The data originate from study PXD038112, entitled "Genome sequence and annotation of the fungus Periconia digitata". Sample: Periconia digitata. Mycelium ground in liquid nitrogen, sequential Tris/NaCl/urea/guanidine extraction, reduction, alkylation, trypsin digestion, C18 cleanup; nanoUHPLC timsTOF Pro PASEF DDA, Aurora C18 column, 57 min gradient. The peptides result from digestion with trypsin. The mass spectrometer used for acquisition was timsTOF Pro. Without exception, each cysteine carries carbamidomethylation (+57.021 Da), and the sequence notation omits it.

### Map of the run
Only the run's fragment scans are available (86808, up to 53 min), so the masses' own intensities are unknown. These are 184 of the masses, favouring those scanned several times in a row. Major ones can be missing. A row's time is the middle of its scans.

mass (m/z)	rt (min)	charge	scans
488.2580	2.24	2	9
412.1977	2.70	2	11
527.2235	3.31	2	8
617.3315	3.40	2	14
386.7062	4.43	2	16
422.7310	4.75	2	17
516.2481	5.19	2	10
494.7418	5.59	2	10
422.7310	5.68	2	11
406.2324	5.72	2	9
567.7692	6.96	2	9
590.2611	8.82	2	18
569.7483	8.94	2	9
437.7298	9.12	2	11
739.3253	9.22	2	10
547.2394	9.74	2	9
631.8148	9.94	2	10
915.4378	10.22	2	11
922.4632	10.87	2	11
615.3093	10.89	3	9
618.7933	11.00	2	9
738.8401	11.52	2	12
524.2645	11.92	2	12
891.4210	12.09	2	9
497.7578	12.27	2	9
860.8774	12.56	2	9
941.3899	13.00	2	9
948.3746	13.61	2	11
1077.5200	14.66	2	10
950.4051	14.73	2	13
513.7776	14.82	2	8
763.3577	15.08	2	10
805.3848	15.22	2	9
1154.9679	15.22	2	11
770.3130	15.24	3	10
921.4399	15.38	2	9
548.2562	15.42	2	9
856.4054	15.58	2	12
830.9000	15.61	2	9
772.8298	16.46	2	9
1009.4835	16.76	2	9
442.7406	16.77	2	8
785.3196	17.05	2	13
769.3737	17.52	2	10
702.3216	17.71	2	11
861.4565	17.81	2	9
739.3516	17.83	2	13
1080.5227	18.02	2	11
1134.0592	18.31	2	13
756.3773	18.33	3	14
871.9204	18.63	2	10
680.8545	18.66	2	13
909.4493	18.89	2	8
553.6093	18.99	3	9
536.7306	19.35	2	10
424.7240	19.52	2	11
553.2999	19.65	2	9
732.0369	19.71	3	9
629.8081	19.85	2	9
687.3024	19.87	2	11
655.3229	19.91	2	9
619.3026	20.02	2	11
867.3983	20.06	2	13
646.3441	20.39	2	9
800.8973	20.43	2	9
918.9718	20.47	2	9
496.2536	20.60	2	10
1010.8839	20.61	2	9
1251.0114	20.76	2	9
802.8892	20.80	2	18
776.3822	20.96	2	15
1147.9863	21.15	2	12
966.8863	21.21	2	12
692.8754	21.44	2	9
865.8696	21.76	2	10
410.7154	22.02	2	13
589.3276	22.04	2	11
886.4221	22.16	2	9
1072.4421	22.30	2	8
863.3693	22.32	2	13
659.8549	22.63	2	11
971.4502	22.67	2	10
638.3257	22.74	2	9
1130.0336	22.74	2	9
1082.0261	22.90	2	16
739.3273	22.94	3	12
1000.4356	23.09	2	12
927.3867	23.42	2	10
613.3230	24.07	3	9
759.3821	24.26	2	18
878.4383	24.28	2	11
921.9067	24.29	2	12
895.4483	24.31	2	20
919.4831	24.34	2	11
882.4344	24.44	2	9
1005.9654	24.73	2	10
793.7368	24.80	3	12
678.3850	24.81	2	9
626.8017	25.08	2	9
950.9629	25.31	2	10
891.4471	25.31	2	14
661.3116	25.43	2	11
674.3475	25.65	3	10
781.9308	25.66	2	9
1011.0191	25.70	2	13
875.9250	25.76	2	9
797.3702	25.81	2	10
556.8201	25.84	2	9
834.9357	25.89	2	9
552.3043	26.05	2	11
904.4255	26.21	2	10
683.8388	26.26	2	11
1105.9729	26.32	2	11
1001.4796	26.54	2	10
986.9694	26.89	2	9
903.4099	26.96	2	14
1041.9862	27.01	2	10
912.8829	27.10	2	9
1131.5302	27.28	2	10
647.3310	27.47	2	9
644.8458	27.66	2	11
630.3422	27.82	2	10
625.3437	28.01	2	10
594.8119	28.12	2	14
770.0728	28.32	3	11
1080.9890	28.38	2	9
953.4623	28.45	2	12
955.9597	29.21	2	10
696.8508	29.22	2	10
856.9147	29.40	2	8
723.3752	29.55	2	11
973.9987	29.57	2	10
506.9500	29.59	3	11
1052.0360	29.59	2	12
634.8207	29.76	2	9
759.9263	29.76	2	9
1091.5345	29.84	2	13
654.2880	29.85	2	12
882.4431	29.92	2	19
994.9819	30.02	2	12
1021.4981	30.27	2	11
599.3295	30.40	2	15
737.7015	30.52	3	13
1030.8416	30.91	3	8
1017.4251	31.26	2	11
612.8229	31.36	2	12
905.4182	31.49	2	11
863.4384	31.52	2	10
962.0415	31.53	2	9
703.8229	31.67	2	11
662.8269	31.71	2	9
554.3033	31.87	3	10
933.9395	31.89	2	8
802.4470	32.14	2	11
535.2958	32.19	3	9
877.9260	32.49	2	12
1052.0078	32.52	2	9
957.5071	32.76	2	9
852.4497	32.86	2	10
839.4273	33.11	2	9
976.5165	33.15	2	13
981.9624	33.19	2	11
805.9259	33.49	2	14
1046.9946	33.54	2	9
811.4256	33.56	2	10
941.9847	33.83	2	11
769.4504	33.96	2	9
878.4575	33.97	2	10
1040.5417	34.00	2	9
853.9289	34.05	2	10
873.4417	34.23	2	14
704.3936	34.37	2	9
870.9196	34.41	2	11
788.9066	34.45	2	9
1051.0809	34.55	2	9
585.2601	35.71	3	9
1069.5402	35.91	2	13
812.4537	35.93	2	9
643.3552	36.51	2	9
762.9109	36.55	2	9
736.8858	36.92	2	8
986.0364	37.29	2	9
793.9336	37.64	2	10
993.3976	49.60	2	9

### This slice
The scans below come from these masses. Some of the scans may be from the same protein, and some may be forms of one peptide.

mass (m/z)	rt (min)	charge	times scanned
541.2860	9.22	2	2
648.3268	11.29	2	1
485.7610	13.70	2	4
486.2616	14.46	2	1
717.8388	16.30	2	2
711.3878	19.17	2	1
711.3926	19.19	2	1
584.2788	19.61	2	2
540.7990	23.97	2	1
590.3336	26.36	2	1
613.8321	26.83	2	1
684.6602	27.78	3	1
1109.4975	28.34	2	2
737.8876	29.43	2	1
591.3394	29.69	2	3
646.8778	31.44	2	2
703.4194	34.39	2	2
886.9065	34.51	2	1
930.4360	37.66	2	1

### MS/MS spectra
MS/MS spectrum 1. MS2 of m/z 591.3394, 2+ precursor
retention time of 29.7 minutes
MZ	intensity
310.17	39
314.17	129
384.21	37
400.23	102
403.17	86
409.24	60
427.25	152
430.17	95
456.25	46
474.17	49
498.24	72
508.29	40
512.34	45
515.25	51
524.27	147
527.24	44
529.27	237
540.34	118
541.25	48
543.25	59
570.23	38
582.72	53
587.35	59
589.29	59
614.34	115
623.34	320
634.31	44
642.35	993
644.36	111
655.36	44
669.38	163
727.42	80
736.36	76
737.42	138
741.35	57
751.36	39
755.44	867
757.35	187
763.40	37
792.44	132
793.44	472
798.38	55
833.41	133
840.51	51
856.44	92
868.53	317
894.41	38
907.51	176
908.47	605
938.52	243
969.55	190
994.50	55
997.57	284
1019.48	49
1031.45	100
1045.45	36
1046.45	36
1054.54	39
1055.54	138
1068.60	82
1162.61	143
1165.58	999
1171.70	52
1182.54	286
Plausible peptides: {"LAELILEPQR": 0.99}
Assignments:
* 642.35 = y5
* 755.44 = y6
* 868.53 = y7
* 997.57 = y8
* 529.27 = y4
* 427.25 = b4
* 737.42 = y6-H2O
* 314.17 = b3
* 540.34 = b5
* 400.23 = y3
* 1068.60 = y9
* 409.24 = b4-H2O

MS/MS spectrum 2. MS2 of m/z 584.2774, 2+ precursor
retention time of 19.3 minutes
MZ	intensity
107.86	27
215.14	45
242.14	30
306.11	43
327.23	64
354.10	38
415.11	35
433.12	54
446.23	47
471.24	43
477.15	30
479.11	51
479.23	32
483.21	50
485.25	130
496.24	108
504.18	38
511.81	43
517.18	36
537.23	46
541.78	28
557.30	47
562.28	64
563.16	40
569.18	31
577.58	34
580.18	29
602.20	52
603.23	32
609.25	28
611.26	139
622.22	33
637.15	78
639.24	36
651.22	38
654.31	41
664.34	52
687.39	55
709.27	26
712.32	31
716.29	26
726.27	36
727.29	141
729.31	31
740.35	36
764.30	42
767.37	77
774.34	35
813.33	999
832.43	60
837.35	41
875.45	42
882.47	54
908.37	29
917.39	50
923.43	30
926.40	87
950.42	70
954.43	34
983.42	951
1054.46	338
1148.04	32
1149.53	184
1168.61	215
Plausible peptides: {"LAGLSDDDYAK": 0.99}
Assignments:
* 813.33 = y7
* 983.42 = y9
* 1054.46 = y10
* 611.26 = y5
* 496.24 = y4
* 926.40 = y8
* 433.12 = int SDDD
* 483.21 = y9-H2O++
* 654.31 = b7-H2O
* 726.27 = y6
* 709.27 = y6-NH3

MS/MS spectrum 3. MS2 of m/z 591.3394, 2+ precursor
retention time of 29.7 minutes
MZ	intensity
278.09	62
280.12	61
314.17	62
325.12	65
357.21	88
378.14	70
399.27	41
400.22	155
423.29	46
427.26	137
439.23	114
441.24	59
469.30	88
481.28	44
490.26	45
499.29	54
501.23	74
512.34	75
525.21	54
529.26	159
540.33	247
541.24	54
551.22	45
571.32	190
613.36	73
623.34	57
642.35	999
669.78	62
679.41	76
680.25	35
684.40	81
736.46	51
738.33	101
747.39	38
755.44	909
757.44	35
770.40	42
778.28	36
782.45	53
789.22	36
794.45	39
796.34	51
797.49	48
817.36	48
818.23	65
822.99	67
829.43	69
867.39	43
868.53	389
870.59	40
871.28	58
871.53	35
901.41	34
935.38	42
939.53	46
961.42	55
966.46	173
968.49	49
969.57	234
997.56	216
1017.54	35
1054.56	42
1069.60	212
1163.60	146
The same precursor as scan 1 and at about the same time. The peaks in common include scan 1's b4, b5, y3, y4, y5, y6, y7 and y8.
Plausible peptides: {"LAELILEPQR": 0.99}
Assignments:
* 642.35 = y5
* 755.44 = y6
* 868.53 = y7
* 540.33 = b5
* 997.56 = y8
* 529.26 = y4
* 400.22 = y3
* 427.26 = b4
* 512.34 = a5
* 314.17 = b3
* 499.29 = y8++

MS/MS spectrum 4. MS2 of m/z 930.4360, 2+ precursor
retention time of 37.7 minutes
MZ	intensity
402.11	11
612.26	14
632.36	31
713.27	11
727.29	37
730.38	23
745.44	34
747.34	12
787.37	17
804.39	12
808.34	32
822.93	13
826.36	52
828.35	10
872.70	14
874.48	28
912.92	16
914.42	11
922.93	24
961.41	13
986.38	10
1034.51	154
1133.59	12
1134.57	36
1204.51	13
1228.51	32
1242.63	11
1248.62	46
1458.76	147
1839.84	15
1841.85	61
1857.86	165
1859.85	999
Plausible peptides: {"GDNDPLDVCEIGELVSK": 0.90}
Assignments:
* 1859.85 = precursor
* 1034.51 = y9
* 1458.76 = y13
* 826.36 = b8
* 1248.62 = y11
* 727.29 = b7
* 745.44 = y7
* 808.34 = b8-H2O
* 1228.51 = b11
* 632.36 = y6
* 874.48 = y8
* 787.37 = y14++
* 612.26 = b6
* 1133.59 = y10
* 986.38 = b9

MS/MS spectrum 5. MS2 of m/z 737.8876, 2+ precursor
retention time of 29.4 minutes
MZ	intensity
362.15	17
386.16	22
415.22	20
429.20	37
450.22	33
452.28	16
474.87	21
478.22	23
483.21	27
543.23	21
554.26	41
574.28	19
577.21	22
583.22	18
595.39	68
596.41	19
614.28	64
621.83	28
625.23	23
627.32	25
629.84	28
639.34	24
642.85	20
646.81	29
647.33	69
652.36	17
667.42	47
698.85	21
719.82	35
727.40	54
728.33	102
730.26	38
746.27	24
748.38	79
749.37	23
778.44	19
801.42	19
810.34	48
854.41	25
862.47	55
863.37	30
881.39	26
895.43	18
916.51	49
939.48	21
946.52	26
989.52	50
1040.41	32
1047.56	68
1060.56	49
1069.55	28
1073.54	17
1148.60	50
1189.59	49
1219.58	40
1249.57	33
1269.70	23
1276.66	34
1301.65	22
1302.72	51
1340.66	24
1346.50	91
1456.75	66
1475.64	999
Plausible peptides: {"ATIEAQLTEIETR": 0.90}
Assignments:
* 748.38 = y6
* 647.33 = y5
* 727.40 = b7
* 989.52 = y8
* 1060.56 = y9
* 1189.59 = y10
* 939.48 = b9-H2O
* 415.22 = b4
* 642.85 = y11-H2O++
Likely also present: AQQTMSYAPPLLR (2+), giving y5 595.39, b7 810.34, y9 1047.56, y10 1148.60, b12 1301.65

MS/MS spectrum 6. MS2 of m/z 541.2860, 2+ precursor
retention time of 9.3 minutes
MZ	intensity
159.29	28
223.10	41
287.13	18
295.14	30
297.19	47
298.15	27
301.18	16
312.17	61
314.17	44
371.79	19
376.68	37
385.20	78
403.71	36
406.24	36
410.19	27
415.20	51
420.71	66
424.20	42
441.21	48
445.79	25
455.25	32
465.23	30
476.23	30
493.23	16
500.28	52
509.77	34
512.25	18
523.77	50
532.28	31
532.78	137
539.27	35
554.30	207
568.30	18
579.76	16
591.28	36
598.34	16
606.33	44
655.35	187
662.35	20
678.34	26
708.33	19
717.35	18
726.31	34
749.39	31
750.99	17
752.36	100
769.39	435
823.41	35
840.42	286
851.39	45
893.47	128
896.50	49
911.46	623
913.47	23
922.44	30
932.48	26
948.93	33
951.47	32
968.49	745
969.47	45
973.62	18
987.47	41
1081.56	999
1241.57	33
Plausible peptides: {"IGAANTLEHR": 0.99}
Assignments:
* 1081.56 = precursor
* 968.49 = y9
* 911.46 = y8
* 769.39 = y6
* 840.42 = y7
* 554.30 = y4
* 655.35 = y5
* 532.78 = precursor-NH3++
* 893.47 = y8-H2O
* 752.36 = y6-NH3
* 385.20 = y6++
* 420.71 = y7++
* 312.17 = y2
* 441.21 = y3
* 376.68 = y6-NH3++
* 823.41 = y7-NH3
* 951.47 = y9-NH3
* 532.28 = precursor-H2O++
* 476.23 = y9-NH3++
* 410.19 = b5-NH3

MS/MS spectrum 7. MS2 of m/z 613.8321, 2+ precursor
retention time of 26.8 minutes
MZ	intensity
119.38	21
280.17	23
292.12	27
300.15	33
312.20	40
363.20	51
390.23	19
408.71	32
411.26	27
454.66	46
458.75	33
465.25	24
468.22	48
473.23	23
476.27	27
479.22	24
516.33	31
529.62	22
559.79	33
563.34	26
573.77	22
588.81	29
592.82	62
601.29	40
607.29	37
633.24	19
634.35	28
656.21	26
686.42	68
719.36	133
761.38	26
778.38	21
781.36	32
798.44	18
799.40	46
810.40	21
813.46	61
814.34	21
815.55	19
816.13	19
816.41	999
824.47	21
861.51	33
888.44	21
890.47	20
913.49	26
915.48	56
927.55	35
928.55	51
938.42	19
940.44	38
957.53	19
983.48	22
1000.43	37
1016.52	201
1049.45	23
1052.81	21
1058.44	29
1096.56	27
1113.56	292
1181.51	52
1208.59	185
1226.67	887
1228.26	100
Plausible peptides: {"LPTVPQLDSTR": 0.70, "anything else": 0.30}
Assignments:
* 816.41 = y7
* 1226.67 = precursor
* 1016.52 = y9
* 719.36 = y6
* 915.48 = y8
* 363.20 = y3
* 799.40 = y7-NH3
* 408.71 = y7++
* 1096.56 = y10-NH3
* 411.26 = b4

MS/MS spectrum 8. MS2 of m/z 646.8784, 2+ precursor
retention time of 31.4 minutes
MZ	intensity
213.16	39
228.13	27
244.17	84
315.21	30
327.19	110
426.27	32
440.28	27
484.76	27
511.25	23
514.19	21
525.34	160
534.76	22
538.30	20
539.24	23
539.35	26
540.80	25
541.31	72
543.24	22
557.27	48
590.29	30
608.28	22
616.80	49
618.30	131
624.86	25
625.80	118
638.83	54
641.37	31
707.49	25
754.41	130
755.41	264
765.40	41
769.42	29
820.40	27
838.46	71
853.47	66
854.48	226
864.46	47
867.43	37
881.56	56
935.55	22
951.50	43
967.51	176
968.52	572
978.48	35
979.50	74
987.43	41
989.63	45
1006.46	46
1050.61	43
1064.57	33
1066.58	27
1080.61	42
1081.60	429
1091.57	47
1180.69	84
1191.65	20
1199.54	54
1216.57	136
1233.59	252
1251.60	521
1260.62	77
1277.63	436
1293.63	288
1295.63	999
Plausible peptides: {"IVINVNDPLAPK": 0.90}
Assignments:
* 967.51 = y9
* 525.34 = y5
* 754.41 = y7
* 244.17 = y2
* 853.47 = y8
* 1080.61 = y10
* 213.16 = b2
* 440.28 = b4
* 539.35 = b5
* 540.80 = y10++

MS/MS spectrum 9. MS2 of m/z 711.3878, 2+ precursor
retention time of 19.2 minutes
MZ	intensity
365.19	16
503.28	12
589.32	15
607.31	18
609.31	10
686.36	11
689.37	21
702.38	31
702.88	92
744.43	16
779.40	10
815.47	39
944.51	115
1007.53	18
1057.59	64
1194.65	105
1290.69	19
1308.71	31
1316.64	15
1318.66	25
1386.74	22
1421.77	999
Plausible peptides: {"INHLEATNIQLR": 0.99}
Assignments:
* 1421.77 = precursor
* 944.51 = y8
* 1194.65 = y10
* 702.88 = precursor-NH3++
* 1057.59 = y9
* 815.47 = y7
* 1290.69 = y11-H2O
* 607.31 = b5
* 744.43 = y6
* 365.19 = b3
* 589.32 = y10-NH3++
* 779.40 = b7

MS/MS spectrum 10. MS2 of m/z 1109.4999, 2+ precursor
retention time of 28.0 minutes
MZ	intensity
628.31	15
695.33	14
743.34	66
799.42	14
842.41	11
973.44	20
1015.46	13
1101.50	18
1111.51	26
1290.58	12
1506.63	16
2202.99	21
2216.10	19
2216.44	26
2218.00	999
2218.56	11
Plausible peptides: {"GAQNELVSESTEMVDGPNGAGR": 0.90}
Assignments:
* 2218.00 = precursor
* 743.34 = y8
* 973.44 = y10
* 1506.63 = y15
* 628.31 = y7
* 695.33 = b7-NH3
* 1015.46 = b10
* 1290.58 = y13
* 842.41 = y9

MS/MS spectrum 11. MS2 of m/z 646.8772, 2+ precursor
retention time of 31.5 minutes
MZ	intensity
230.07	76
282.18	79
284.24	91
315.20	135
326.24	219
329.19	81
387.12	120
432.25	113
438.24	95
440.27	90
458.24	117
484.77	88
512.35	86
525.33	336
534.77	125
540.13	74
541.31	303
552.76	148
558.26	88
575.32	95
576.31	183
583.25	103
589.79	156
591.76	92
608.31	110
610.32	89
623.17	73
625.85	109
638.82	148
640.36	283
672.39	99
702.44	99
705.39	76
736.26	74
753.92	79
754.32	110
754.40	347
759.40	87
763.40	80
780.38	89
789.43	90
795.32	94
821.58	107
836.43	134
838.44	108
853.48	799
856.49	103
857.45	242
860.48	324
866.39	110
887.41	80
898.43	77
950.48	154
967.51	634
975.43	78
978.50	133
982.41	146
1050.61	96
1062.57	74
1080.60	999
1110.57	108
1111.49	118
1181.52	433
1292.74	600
The same precursor as scan 8 and at about the same time. Shared peaks include that scan's y5, y7, y8, y9 and y10.
Plausible peptides: {"IVINVNDPLAPK": 0.99}
Assignments:
* 1080.60 = y10
* 853.48 = y8
* 967.51 = y9
* 1292.74 = precursor
* 754.40 = y7
* 525.33 = y5
* 640.36 = y6
* 326.24 = b3
* 950.48 = y9-NH3
* 315.20 = y3
* 836.43 = y8-NH3
* 282.18 = int PLA
* 1062.57 = y10-H2O

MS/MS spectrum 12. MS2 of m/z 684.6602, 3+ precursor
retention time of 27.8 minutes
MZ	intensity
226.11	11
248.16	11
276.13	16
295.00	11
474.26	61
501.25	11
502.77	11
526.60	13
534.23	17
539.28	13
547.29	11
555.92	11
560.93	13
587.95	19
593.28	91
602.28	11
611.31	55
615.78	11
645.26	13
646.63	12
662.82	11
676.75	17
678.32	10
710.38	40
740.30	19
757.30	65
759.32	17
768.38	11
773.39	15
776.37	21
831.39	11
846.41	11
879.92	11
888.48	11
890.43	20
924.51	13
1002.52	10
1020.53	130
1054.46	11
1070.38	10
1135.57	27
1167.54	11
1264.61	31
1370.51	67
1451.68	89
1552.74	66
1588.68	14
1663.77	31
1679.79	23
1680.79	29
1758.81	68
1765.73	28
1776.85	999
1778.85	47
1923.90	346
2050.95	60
Plausible peptides: {"GAFPQTWEDPNVVHPETK": 0.99}
Assignments:
* 1776.85 = y15
* 1923.90 = y16
* 1020.53 = y9
* 1758.81 = y15-H2O
* 474.26 = y4
* 611.31 = y5
* 710.38 = y6
* 1264.61 = y11
* 1680.79 = y14 iso1
* 1135.57 = y10
* 1679.79 = y14
* 776.37 = y13++
* 276.13 = b3
* 248.16 = y2
* 547.29 = int PNVVH
* 831.39 = y14-H2O++
* 879.92 = y15-H2O++
* 501.25 = b5
* 602.28 = b6
* 1002.52 = y9-H2O

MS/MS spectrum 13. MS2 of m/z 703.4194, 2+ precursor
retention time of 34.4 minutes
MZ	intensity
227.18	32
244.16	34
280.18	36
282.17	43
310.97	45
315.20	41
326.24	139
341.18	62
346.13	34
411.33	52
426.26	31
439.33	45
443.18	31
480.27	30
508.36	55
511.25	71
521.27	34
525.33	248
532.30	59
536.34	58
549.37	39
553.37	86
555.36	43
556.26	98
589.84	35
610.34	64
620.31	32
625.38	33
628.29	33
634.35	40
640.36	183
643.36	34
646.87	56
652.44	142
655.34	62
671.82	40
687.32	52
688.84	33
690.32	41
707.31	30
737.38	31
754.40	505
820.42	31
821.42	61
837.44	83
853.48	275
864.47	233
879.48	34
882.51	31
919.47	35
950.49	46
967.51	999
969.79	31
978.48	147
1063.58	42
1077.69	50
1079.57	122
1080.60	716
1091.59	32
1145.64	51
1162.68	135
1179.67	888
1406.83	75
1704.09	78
Against scan 8, the neutral mass is about 113.08 Da heavier. The peaks in common include that scan's y2, y5, y7, y8, y9 and y10. Shifted by that mass: that scan's b2 to 326.24 (b3 here), b4 to 553.37 (b5 here), b5 to 652.44 (b6 here).
Plausible peptides: {"IIVINVNDPLAPK": 0.99}
Assignments:
* 967.51 = y9
* 1179.67 = y11
* 1080.60 = y10
* 754.40 = y7
* 853.48 = y8
* 525.33 = y5
* 864.47 = b8-NH3
* 640.36 = y6
* 652.44 = b6
* 326.24 = b3
* 1162.68 = b11
* 553.37 = b5
* 532.30 = y10-NH3++
* 536.34 = b5-NH3
* 646.87 = y12++
* 411.33 = a4
* 1145.64 = b11-NH3
* 950.49 = y9-NH3
* 439.33 = b4
* 1063.58 = y10-NH3
* 315.20 = y3
* 244.16 = y2
* 227.18 = b2
* 737.38 = y7-NH3
* 443.18 = int NVND

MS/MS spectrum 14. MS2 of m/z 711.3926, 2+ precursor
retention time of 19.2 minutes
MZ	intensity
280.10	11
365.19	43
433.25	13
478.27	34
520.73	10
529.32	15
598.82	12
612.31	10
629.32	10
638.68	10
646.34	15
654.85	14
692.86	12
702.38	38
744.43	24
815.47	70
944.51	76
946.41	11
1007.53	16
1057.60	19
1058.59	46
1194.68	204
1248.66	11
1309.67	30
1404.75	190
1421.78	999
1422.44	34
Same precursor as scan 9 and at about the same time. Recurring here: scan 9's b3, y6, y7 and y8.
Plausible peptides: {"INHLEATNIQLR": 0.90}
Assignments:
* 1421.78 = precursor
* 944.51 = y8
* 815.47 = y7
* 365.19 = b3
* 702.38 = precursor-H2O++
* 478.27 = b4
* 744.43 = y6
* 654.85 = y11++

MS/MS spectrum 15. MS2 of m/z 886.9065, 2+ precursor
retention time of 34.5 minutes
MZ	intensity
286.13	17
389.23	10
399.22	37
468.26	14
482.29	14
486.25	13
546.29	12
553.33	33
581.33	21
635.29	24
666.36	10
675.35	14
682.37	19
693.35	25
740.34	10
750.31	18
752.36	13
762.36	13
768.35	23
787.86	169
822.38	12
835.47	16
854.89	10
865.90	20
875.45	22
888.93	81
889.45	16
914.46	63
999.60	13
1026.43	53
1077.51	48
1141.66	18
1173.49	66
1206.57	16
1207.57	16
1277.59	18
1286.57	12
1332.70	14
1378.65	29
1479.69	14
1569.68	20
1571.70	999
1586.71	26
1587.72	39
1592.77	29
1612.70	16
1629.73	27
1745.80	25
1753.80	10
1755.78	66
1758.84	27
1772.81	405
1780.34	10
Plausible peptides: {"SIPSTLFFEDSQNMR picked at isotope +1": 0.80, "anything else": 0.20}
Assignments:
* 1571.70 = y13
* 1173.49 = y9
* 1026.43 = y8
* 693.35 = int PSTLFF
* 635.29 = y5
* 875.45 = b8-H2O
* 581.33 = b6-H2O
* 750.31 = y6
* 1207.57 = b11-H2O iso1
* 1206.57 = b11-H2O
* 486.25 = b5
* 1286.57 = y10

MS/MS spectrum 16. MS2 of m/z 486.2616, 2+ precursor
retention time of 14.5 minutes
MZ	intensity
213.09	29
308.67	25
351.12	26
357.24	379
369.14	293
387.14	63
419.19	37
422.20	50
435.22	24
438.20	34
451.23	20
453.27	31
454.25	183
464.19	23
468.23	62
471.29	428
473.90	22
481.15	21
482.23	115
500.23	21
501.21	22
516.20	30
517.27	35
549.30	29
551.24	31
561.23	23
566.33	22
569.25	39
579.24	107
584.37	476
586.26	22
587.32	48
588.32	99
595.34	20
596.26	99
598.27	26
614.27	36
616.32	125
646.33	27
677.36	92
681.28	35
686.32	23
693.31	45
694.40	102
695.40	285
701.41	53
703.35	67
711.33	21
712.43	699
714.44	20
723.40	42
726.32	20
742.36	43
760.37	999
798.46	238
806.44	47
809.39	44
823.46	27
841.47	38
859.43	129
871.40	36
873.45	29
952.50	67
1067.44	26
Plausible peptides: {"EEQLNPIK picked at isotope +1": 0.99}
Assignments:
* 712.43 = y6
* 584.37 = y5
* 471.29 = y4
* 357.24 = y3
* 369.14 = b3-H2O
* 695.40 = y6-NH3
* 596.26 = b5-H2O
* 387.14 = b3
* 693.31 = b6-H2O
* 841.47 = y7
* 614.27 = b5
* 823.46 = y7-H2O
* 711.33 = b6
* 500.23 = b4

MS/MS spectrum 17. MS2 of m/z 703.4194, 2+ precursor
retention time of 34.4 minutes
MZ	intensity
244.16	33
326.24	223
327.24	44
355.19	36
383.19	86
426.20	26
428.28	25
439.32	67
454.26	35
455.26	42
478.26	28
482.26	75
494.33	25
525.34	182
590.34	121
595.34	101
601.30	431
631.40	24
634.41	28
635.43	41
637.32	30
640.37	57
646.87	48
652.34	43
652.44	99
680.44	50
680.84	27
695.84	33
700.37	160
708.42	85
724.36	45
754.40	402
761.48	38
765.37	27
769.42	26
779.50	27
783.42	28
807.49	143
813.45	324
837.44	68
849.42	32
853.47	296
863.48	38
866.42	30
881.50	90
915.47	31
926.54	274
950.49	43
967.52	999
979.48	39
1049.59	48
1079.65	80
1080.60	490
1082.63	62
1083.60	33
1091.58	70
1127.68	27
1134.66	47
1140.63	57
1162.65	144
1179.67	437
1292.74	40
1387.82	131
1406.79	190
The same precursor as scan 13 and at about the same time. Shared peaks include that scan's y5, y6, y7, y8, y9, y10, y11 and y12++.
Plausible peptides: {"IIVINVNDPLAPK": 0.99}
Assignments:
* 967.52 = y9
* 1080.60 = y10
* 1179.67 = y11
* 754.40 = y7
* 853.47 = y8
* 326.24 = b3
* 525.34 = y5
* 1162.65 = y11-NH3
* 590.34 = y11++
* 652.44 = b6
* 881.50 = b8
* 439.32 = b4
* 640.37 = y6
* 646.87 = y12++
* 950.49 = y9-NH3
* 1292.74 = y12
* 863.48 = b8-H2O
* 244.16 = y2
* 428.28 = y4
Likely also present: GPIDVLLVPGGGGTR (2+), giving b4 383.19, b5 482.26, b6 595.34, y7 601.30, y8 700.37, b7 708.42, b8 807.49, y9 813.45, y12 1140.63

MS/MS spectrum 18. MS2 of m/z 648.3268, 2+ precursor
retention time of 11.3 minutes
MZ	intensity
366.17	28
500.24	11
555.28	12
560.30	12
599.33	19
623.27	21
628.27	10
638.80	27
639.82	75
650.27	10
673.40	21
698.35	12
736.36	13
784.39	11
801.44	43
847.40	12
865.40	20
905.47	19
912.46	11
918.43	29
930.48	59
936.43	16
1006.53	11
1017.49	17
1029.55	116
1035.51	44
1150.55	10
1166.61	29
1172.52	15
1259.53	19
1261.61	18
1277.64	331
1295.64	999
Plausible peptides: {"EHVEQLEAVNK": 0.99}
Assignments:
* 1295.64 = precursor
* 1029.55 = y9
* 639.82 = precursor-NH3++
* 930.48 = y8
* 1035.51 = b9
* 801.44 = y7
* 918.43 = b8-H2O
* 1166.61 = y10
* 366.17 = b3
* 623.27 = b5
* 865.40 = b7
* 1017.49 = b9-H2O
* 936.43 = b8
* 736.36 = b6
* 847.40 = b7-H2O
* 560.30 = y5

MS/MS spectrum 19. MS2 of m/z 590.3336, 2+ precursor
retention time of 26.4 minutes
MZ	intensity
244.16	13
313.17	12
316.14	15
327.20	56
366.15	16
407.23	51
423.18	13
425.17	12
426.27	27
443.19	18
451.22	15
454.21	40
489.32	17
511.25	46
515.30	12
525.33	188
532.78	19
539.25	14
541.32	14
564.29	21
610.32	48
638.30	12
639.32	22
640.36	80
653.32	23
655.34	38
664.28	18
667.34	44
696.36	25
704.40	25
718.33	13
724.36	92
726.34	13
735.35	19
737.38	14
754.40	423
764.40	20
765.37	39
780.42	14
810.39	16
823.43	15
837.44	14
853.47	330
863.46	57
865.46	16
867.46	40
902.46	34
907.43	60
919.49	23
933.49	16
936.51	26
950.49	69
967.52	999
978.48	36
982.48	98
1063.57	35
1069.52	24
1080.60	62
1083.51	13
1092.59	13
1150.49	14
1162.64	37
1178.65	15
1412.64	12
Relative to scan 11, the neutral mass is about 113.09 Da lighter. Shared peaks include scan 11's y5, y6, y7, y8, y9 and y10.
Plausible peptides: {"VINVNDPLAPK": 0.99}
Assignments:
* 967.52 = y9
* 754.40 = y7
* 853.47 = y8
* 525.33 = y5
* 640.36 = y6
* 950.49 = y9-NH3
* 1080.60 = y10
* 327.20 = b3
* 655.34 = b6
* 1063.57 = y10-NH3
* 426.27 = b4
* 936.51 = b9
* 919.49 = b9-NH3
* 735.35 = b7-NH3
* 443.19 = int NVND
* 865.46 = b8
* 737.38 = y7-NH3
* 244.16 = y2
* 638.30 = b6-NH3

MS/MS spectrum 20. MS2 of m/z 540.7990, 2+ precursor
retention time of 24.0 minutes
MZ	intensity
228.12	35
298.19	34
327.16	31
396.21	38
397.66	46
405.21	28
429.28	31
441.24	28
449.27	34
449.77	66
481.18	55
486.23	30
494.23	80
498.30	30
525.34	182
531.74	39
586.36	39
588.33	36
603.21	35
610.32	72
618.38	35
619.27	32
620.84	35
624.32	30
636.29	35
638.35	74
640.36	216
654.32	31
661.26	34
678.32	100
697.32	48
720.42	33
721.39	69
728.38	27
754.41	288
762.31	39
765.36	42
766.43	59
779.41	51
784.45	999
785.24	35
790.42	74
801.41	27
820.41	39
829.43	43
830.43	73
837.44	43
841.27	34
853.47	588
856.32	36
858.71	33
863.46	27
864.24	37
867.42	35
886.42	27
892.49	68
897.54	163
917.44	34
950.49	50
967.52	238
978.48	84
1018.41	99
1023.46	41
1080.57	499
Compared with scan 19, this peptide measures about 99.07 Da lighter. The peaks in common include scan 19's y5, y6, y7, y8 and y9. Moved by the same mass: that scan's b9 to 837.44 (b8 here).
Plausible peptides: {"INVNDPLAPK": 0.99}
Assignments:
* 853.47 = y8
* 754.41 = y7
* 967.52 = y9
* 640.36 = y6
* 525.34 = y5
* 950.49 = y9-NH3
* 837.44 = b8
* 820.41 = b8-NH3
* 636.29 = b6-NH3
* 441.24 = b4

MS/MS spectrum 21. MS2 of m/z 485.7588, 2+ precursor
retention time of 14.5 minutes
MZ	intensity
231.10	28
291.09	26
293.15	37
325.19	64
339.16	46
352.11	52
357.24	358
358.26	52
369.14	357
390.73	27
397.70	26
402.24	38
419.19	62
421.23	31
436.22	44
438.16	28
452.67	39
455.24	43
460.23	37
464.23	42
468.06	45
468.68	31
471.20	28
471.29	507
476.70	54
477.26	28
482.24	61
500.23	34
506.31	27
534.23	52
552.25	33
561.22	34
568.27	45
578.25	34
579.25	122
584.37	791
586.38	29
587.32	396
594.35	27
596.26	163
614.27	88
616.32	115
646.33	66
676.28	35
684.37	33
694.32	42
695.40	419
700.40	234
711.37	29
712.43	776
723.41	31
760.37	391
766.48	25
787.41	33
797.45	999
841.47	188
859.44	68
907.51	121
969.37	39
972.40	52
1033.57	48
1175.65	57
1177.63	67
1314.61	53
Plausible peptides: {"EEQLNPIK": 0.99}
Assignments:
* 584.37 = y5
* 712.43 = y6
* 471.29 = y4
* 695.40 = y6-NH3
* 357.24 = y3
* 369.14 = b3-H2O
* 841.47 = y7
* 596.26 = b5-H2O
* 614.27 = b5
* 325.19 = int LNP
* 500.23 = b4
* 421.23 = y7++
* 231.10 = a2

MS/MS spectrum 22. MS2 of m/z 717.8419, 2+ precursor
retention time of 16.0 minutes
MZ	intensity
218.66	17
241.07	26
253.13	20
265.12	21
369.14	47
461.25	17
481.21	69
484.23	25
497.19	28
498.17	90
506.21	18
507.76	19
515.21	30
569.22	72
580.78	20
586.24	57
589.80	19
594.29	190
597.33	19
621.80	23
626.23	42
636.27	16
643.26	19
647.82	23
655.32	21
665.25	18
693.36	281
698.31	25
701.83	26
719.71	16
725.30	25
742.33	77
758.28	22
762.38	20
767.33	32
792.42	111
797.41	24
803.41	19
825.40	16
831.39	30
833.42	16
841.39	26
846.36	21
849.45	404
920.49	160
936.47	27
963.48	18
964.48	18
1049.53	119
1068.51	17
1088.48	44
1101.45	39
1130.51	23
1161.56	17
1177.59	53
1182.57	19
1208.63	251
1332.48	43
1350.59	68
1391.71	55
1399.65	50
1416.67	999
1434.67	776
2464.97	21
Plausible peptides: {"QEQEAGVVLNNPH": 0.99}
Assignments:
* 849.45 = y8
* 693.36 = y6
* 594.29 = y5
* 920.49 = y9
* 1049.53 = y10
* 792.42 = y7
* 498.17 = b4-NH3
* 742.33 = b7
* 569.22 = b5-NH3
* 481.21 = y4
* 586.24 = b5
* 1177.59 = y11
* 369.14 = b3-NH3
* 626.23 = b6-NH3
* 515.21 = b4
* 497.19 = b4-H2O
* 936.47 = b9-H2O
* 841.39 = b8
* 725.30 = b7-NH3
* 253.13 = y2
* 580.78 = y11-NH3++
* 643.26 = b6
* 1182.57 = b11
* 1068.51 = b10

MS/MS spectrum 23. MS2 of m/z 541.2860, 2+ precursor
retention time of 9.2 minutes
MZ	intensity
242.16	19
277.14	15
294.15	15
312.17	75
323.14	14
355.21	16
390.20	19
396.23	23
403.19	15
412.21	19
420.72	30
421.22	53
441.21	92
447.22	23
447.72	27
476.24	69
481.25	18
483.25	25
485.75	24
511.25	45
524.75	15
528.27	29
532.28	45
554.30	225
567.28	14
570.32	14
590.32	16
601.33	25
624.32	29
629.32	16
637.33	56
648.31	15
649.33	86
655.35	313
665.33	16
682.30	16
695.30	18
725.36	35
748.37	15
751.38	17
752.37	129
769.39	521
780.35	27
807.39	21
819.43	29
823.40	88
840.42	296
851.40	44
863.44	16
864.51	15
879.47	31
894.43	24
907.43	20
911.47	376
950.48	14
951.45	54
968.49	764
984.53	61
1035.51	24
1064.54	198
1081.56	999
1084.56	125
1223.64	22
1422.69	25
The same precursor as scan 6 and at about the same time. The peaks in common include that scan's y3, y4, y5, y6, y7, y7++, y8 and y9.
Plausible peptides: {"IGAANTLEHR": 0.99}
Assignments:
* 1081.56 = precursor
* 968.49 = y9
* 769.39 = y6
* 911.47 = y8
* 655.35 = y5
* 840.42 = y7
* 554.30 = y4
* 752.37 = y6-NH3
* 441.21 = y3
* 823.40 = y7-NH3
* 312.17 = y2
* 476.24 = y9-NH3++
* 637.33 = y5-H2O
* 951.45 = y9-NH3
* 511.25 = b6-NH3
* 532.28 = precursor-H2O++
* 420.72 = y7++
* 528.27 = b6
* 447.72 = y8-NH3++
* 894.43 = y8-NH3
* 412.21 = y7-NH3++
* 751.38 = y6-H2O
* 950.48 = y9-H2O

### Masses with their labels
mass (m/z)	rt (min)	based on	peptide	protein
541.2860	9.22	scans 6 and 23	IGAANTLEHR	Inorganic pyrophosphatase (A0A9W4U635)
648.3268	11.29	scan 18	EHVEQLEAVNK	E3 ubiquitin protein ligase (A0A9W4UDB4)
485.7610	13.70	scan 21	EEQLNPIK	Inorganic pyrophosphatase (A0A9W4U635)
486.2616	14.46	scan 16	EEQLNPIK picked at isotope +1	Inorganic pyrophosphatase (A0A9W4U635)
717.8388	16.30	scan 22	QEQEAGVVLNNPH	Protein phosphatase 4 core regulatory subunit R2 (A0A9W4U3J4)
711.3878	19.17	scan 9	INHLEATNIQLR	E3 ubiquitin protein ligase (A0A9W4UDB4)
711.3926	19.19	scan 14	INHLEATNIQLR	E3 ubiquitin protein ligase (A0A9W4UDB4)
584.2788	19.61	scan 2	LAGLSDDDYAK	E3 ubiquitin protein ligase (A0A9W4UDB4)
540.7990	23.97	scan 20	INVNDPLAPK	Inorganic pyrophosphatase (A0A9W4U635)
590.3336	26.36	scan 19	VINVNDPLAPK	Inorganic pyrophosphatase (A0A9W4U635)
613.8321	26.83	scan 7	LPTVPQLDSTR (uncertain)	E3 ubiquitin protein ligase (A0A9W4UDB4), if the peptide is right
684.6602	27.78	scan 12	GAFPQTWEDPNVVHPETK	Inorganic pyrophosphatase (A0A9W4U635)
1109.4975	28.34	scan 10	GAQNELVSESTEMVDGPNGAGR	Protein phosphatase 4 core regulatory subunit R2 (A0A9W4U3J4)
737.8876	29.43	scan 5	ATIEAQLTEIETR	E3 ubiquitin protein ligase (A0A9W4UDB4)
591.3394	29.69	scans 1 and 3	LAELILEPQR	Protein phosphatase 4 core regulatory subunit R2 (A0A9W4U3J4)
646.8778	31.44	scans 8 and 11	IVINVNDPLAPK	Inorganic pyrophosphatase (A0A9W4U635)
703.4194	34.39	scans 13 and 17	IIVINVNDPLAPK	Inorganic pyrophosphatase (A0A9W4U635)
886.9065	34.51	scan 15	SIPSTLFFEDSQNMR picked at isotope +1 (uncertain)	E3 ubiquitin protein ligase (A0A9W4UDB4), if the peptide is right
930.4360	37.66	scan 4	GDNDPLDVCEIGELVSK	Inorganic pyrophosphatase (A0A9W4U635)

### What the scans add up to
- Scans 1, 3, 10 and 22: 3 peptides of Protein phosphatase 4 core regulatory subunit R2 (PDIGIT_LOCUS1611, A0A9W4U3J4). These scans cover residues 155-164, 237-258 and 323-335 of its 463 residues.
- Scans 2, 5, 9, 14 and 18: 4 peptides of E3 ubiquitin protein ligase (PDIGIT_LOCUS6307, A0A9W4UDB4). These scans cover residues 78-90, 286-296, 309-319 and 337-348 of its 725 residues. Scans 7 and 15 may belong here too.
- Scans 4, 6, 8, 11, 12, 13, 16, 17, 19, 20, 21 and 23: 8 peptides of Inorganic pyrophosphatase (PDIGIT_LOCUS2079, A0A9W4U635). These scans cover residues 98-107, 153-160, 185-202, 205-221 and 246-258 of its 378 residues.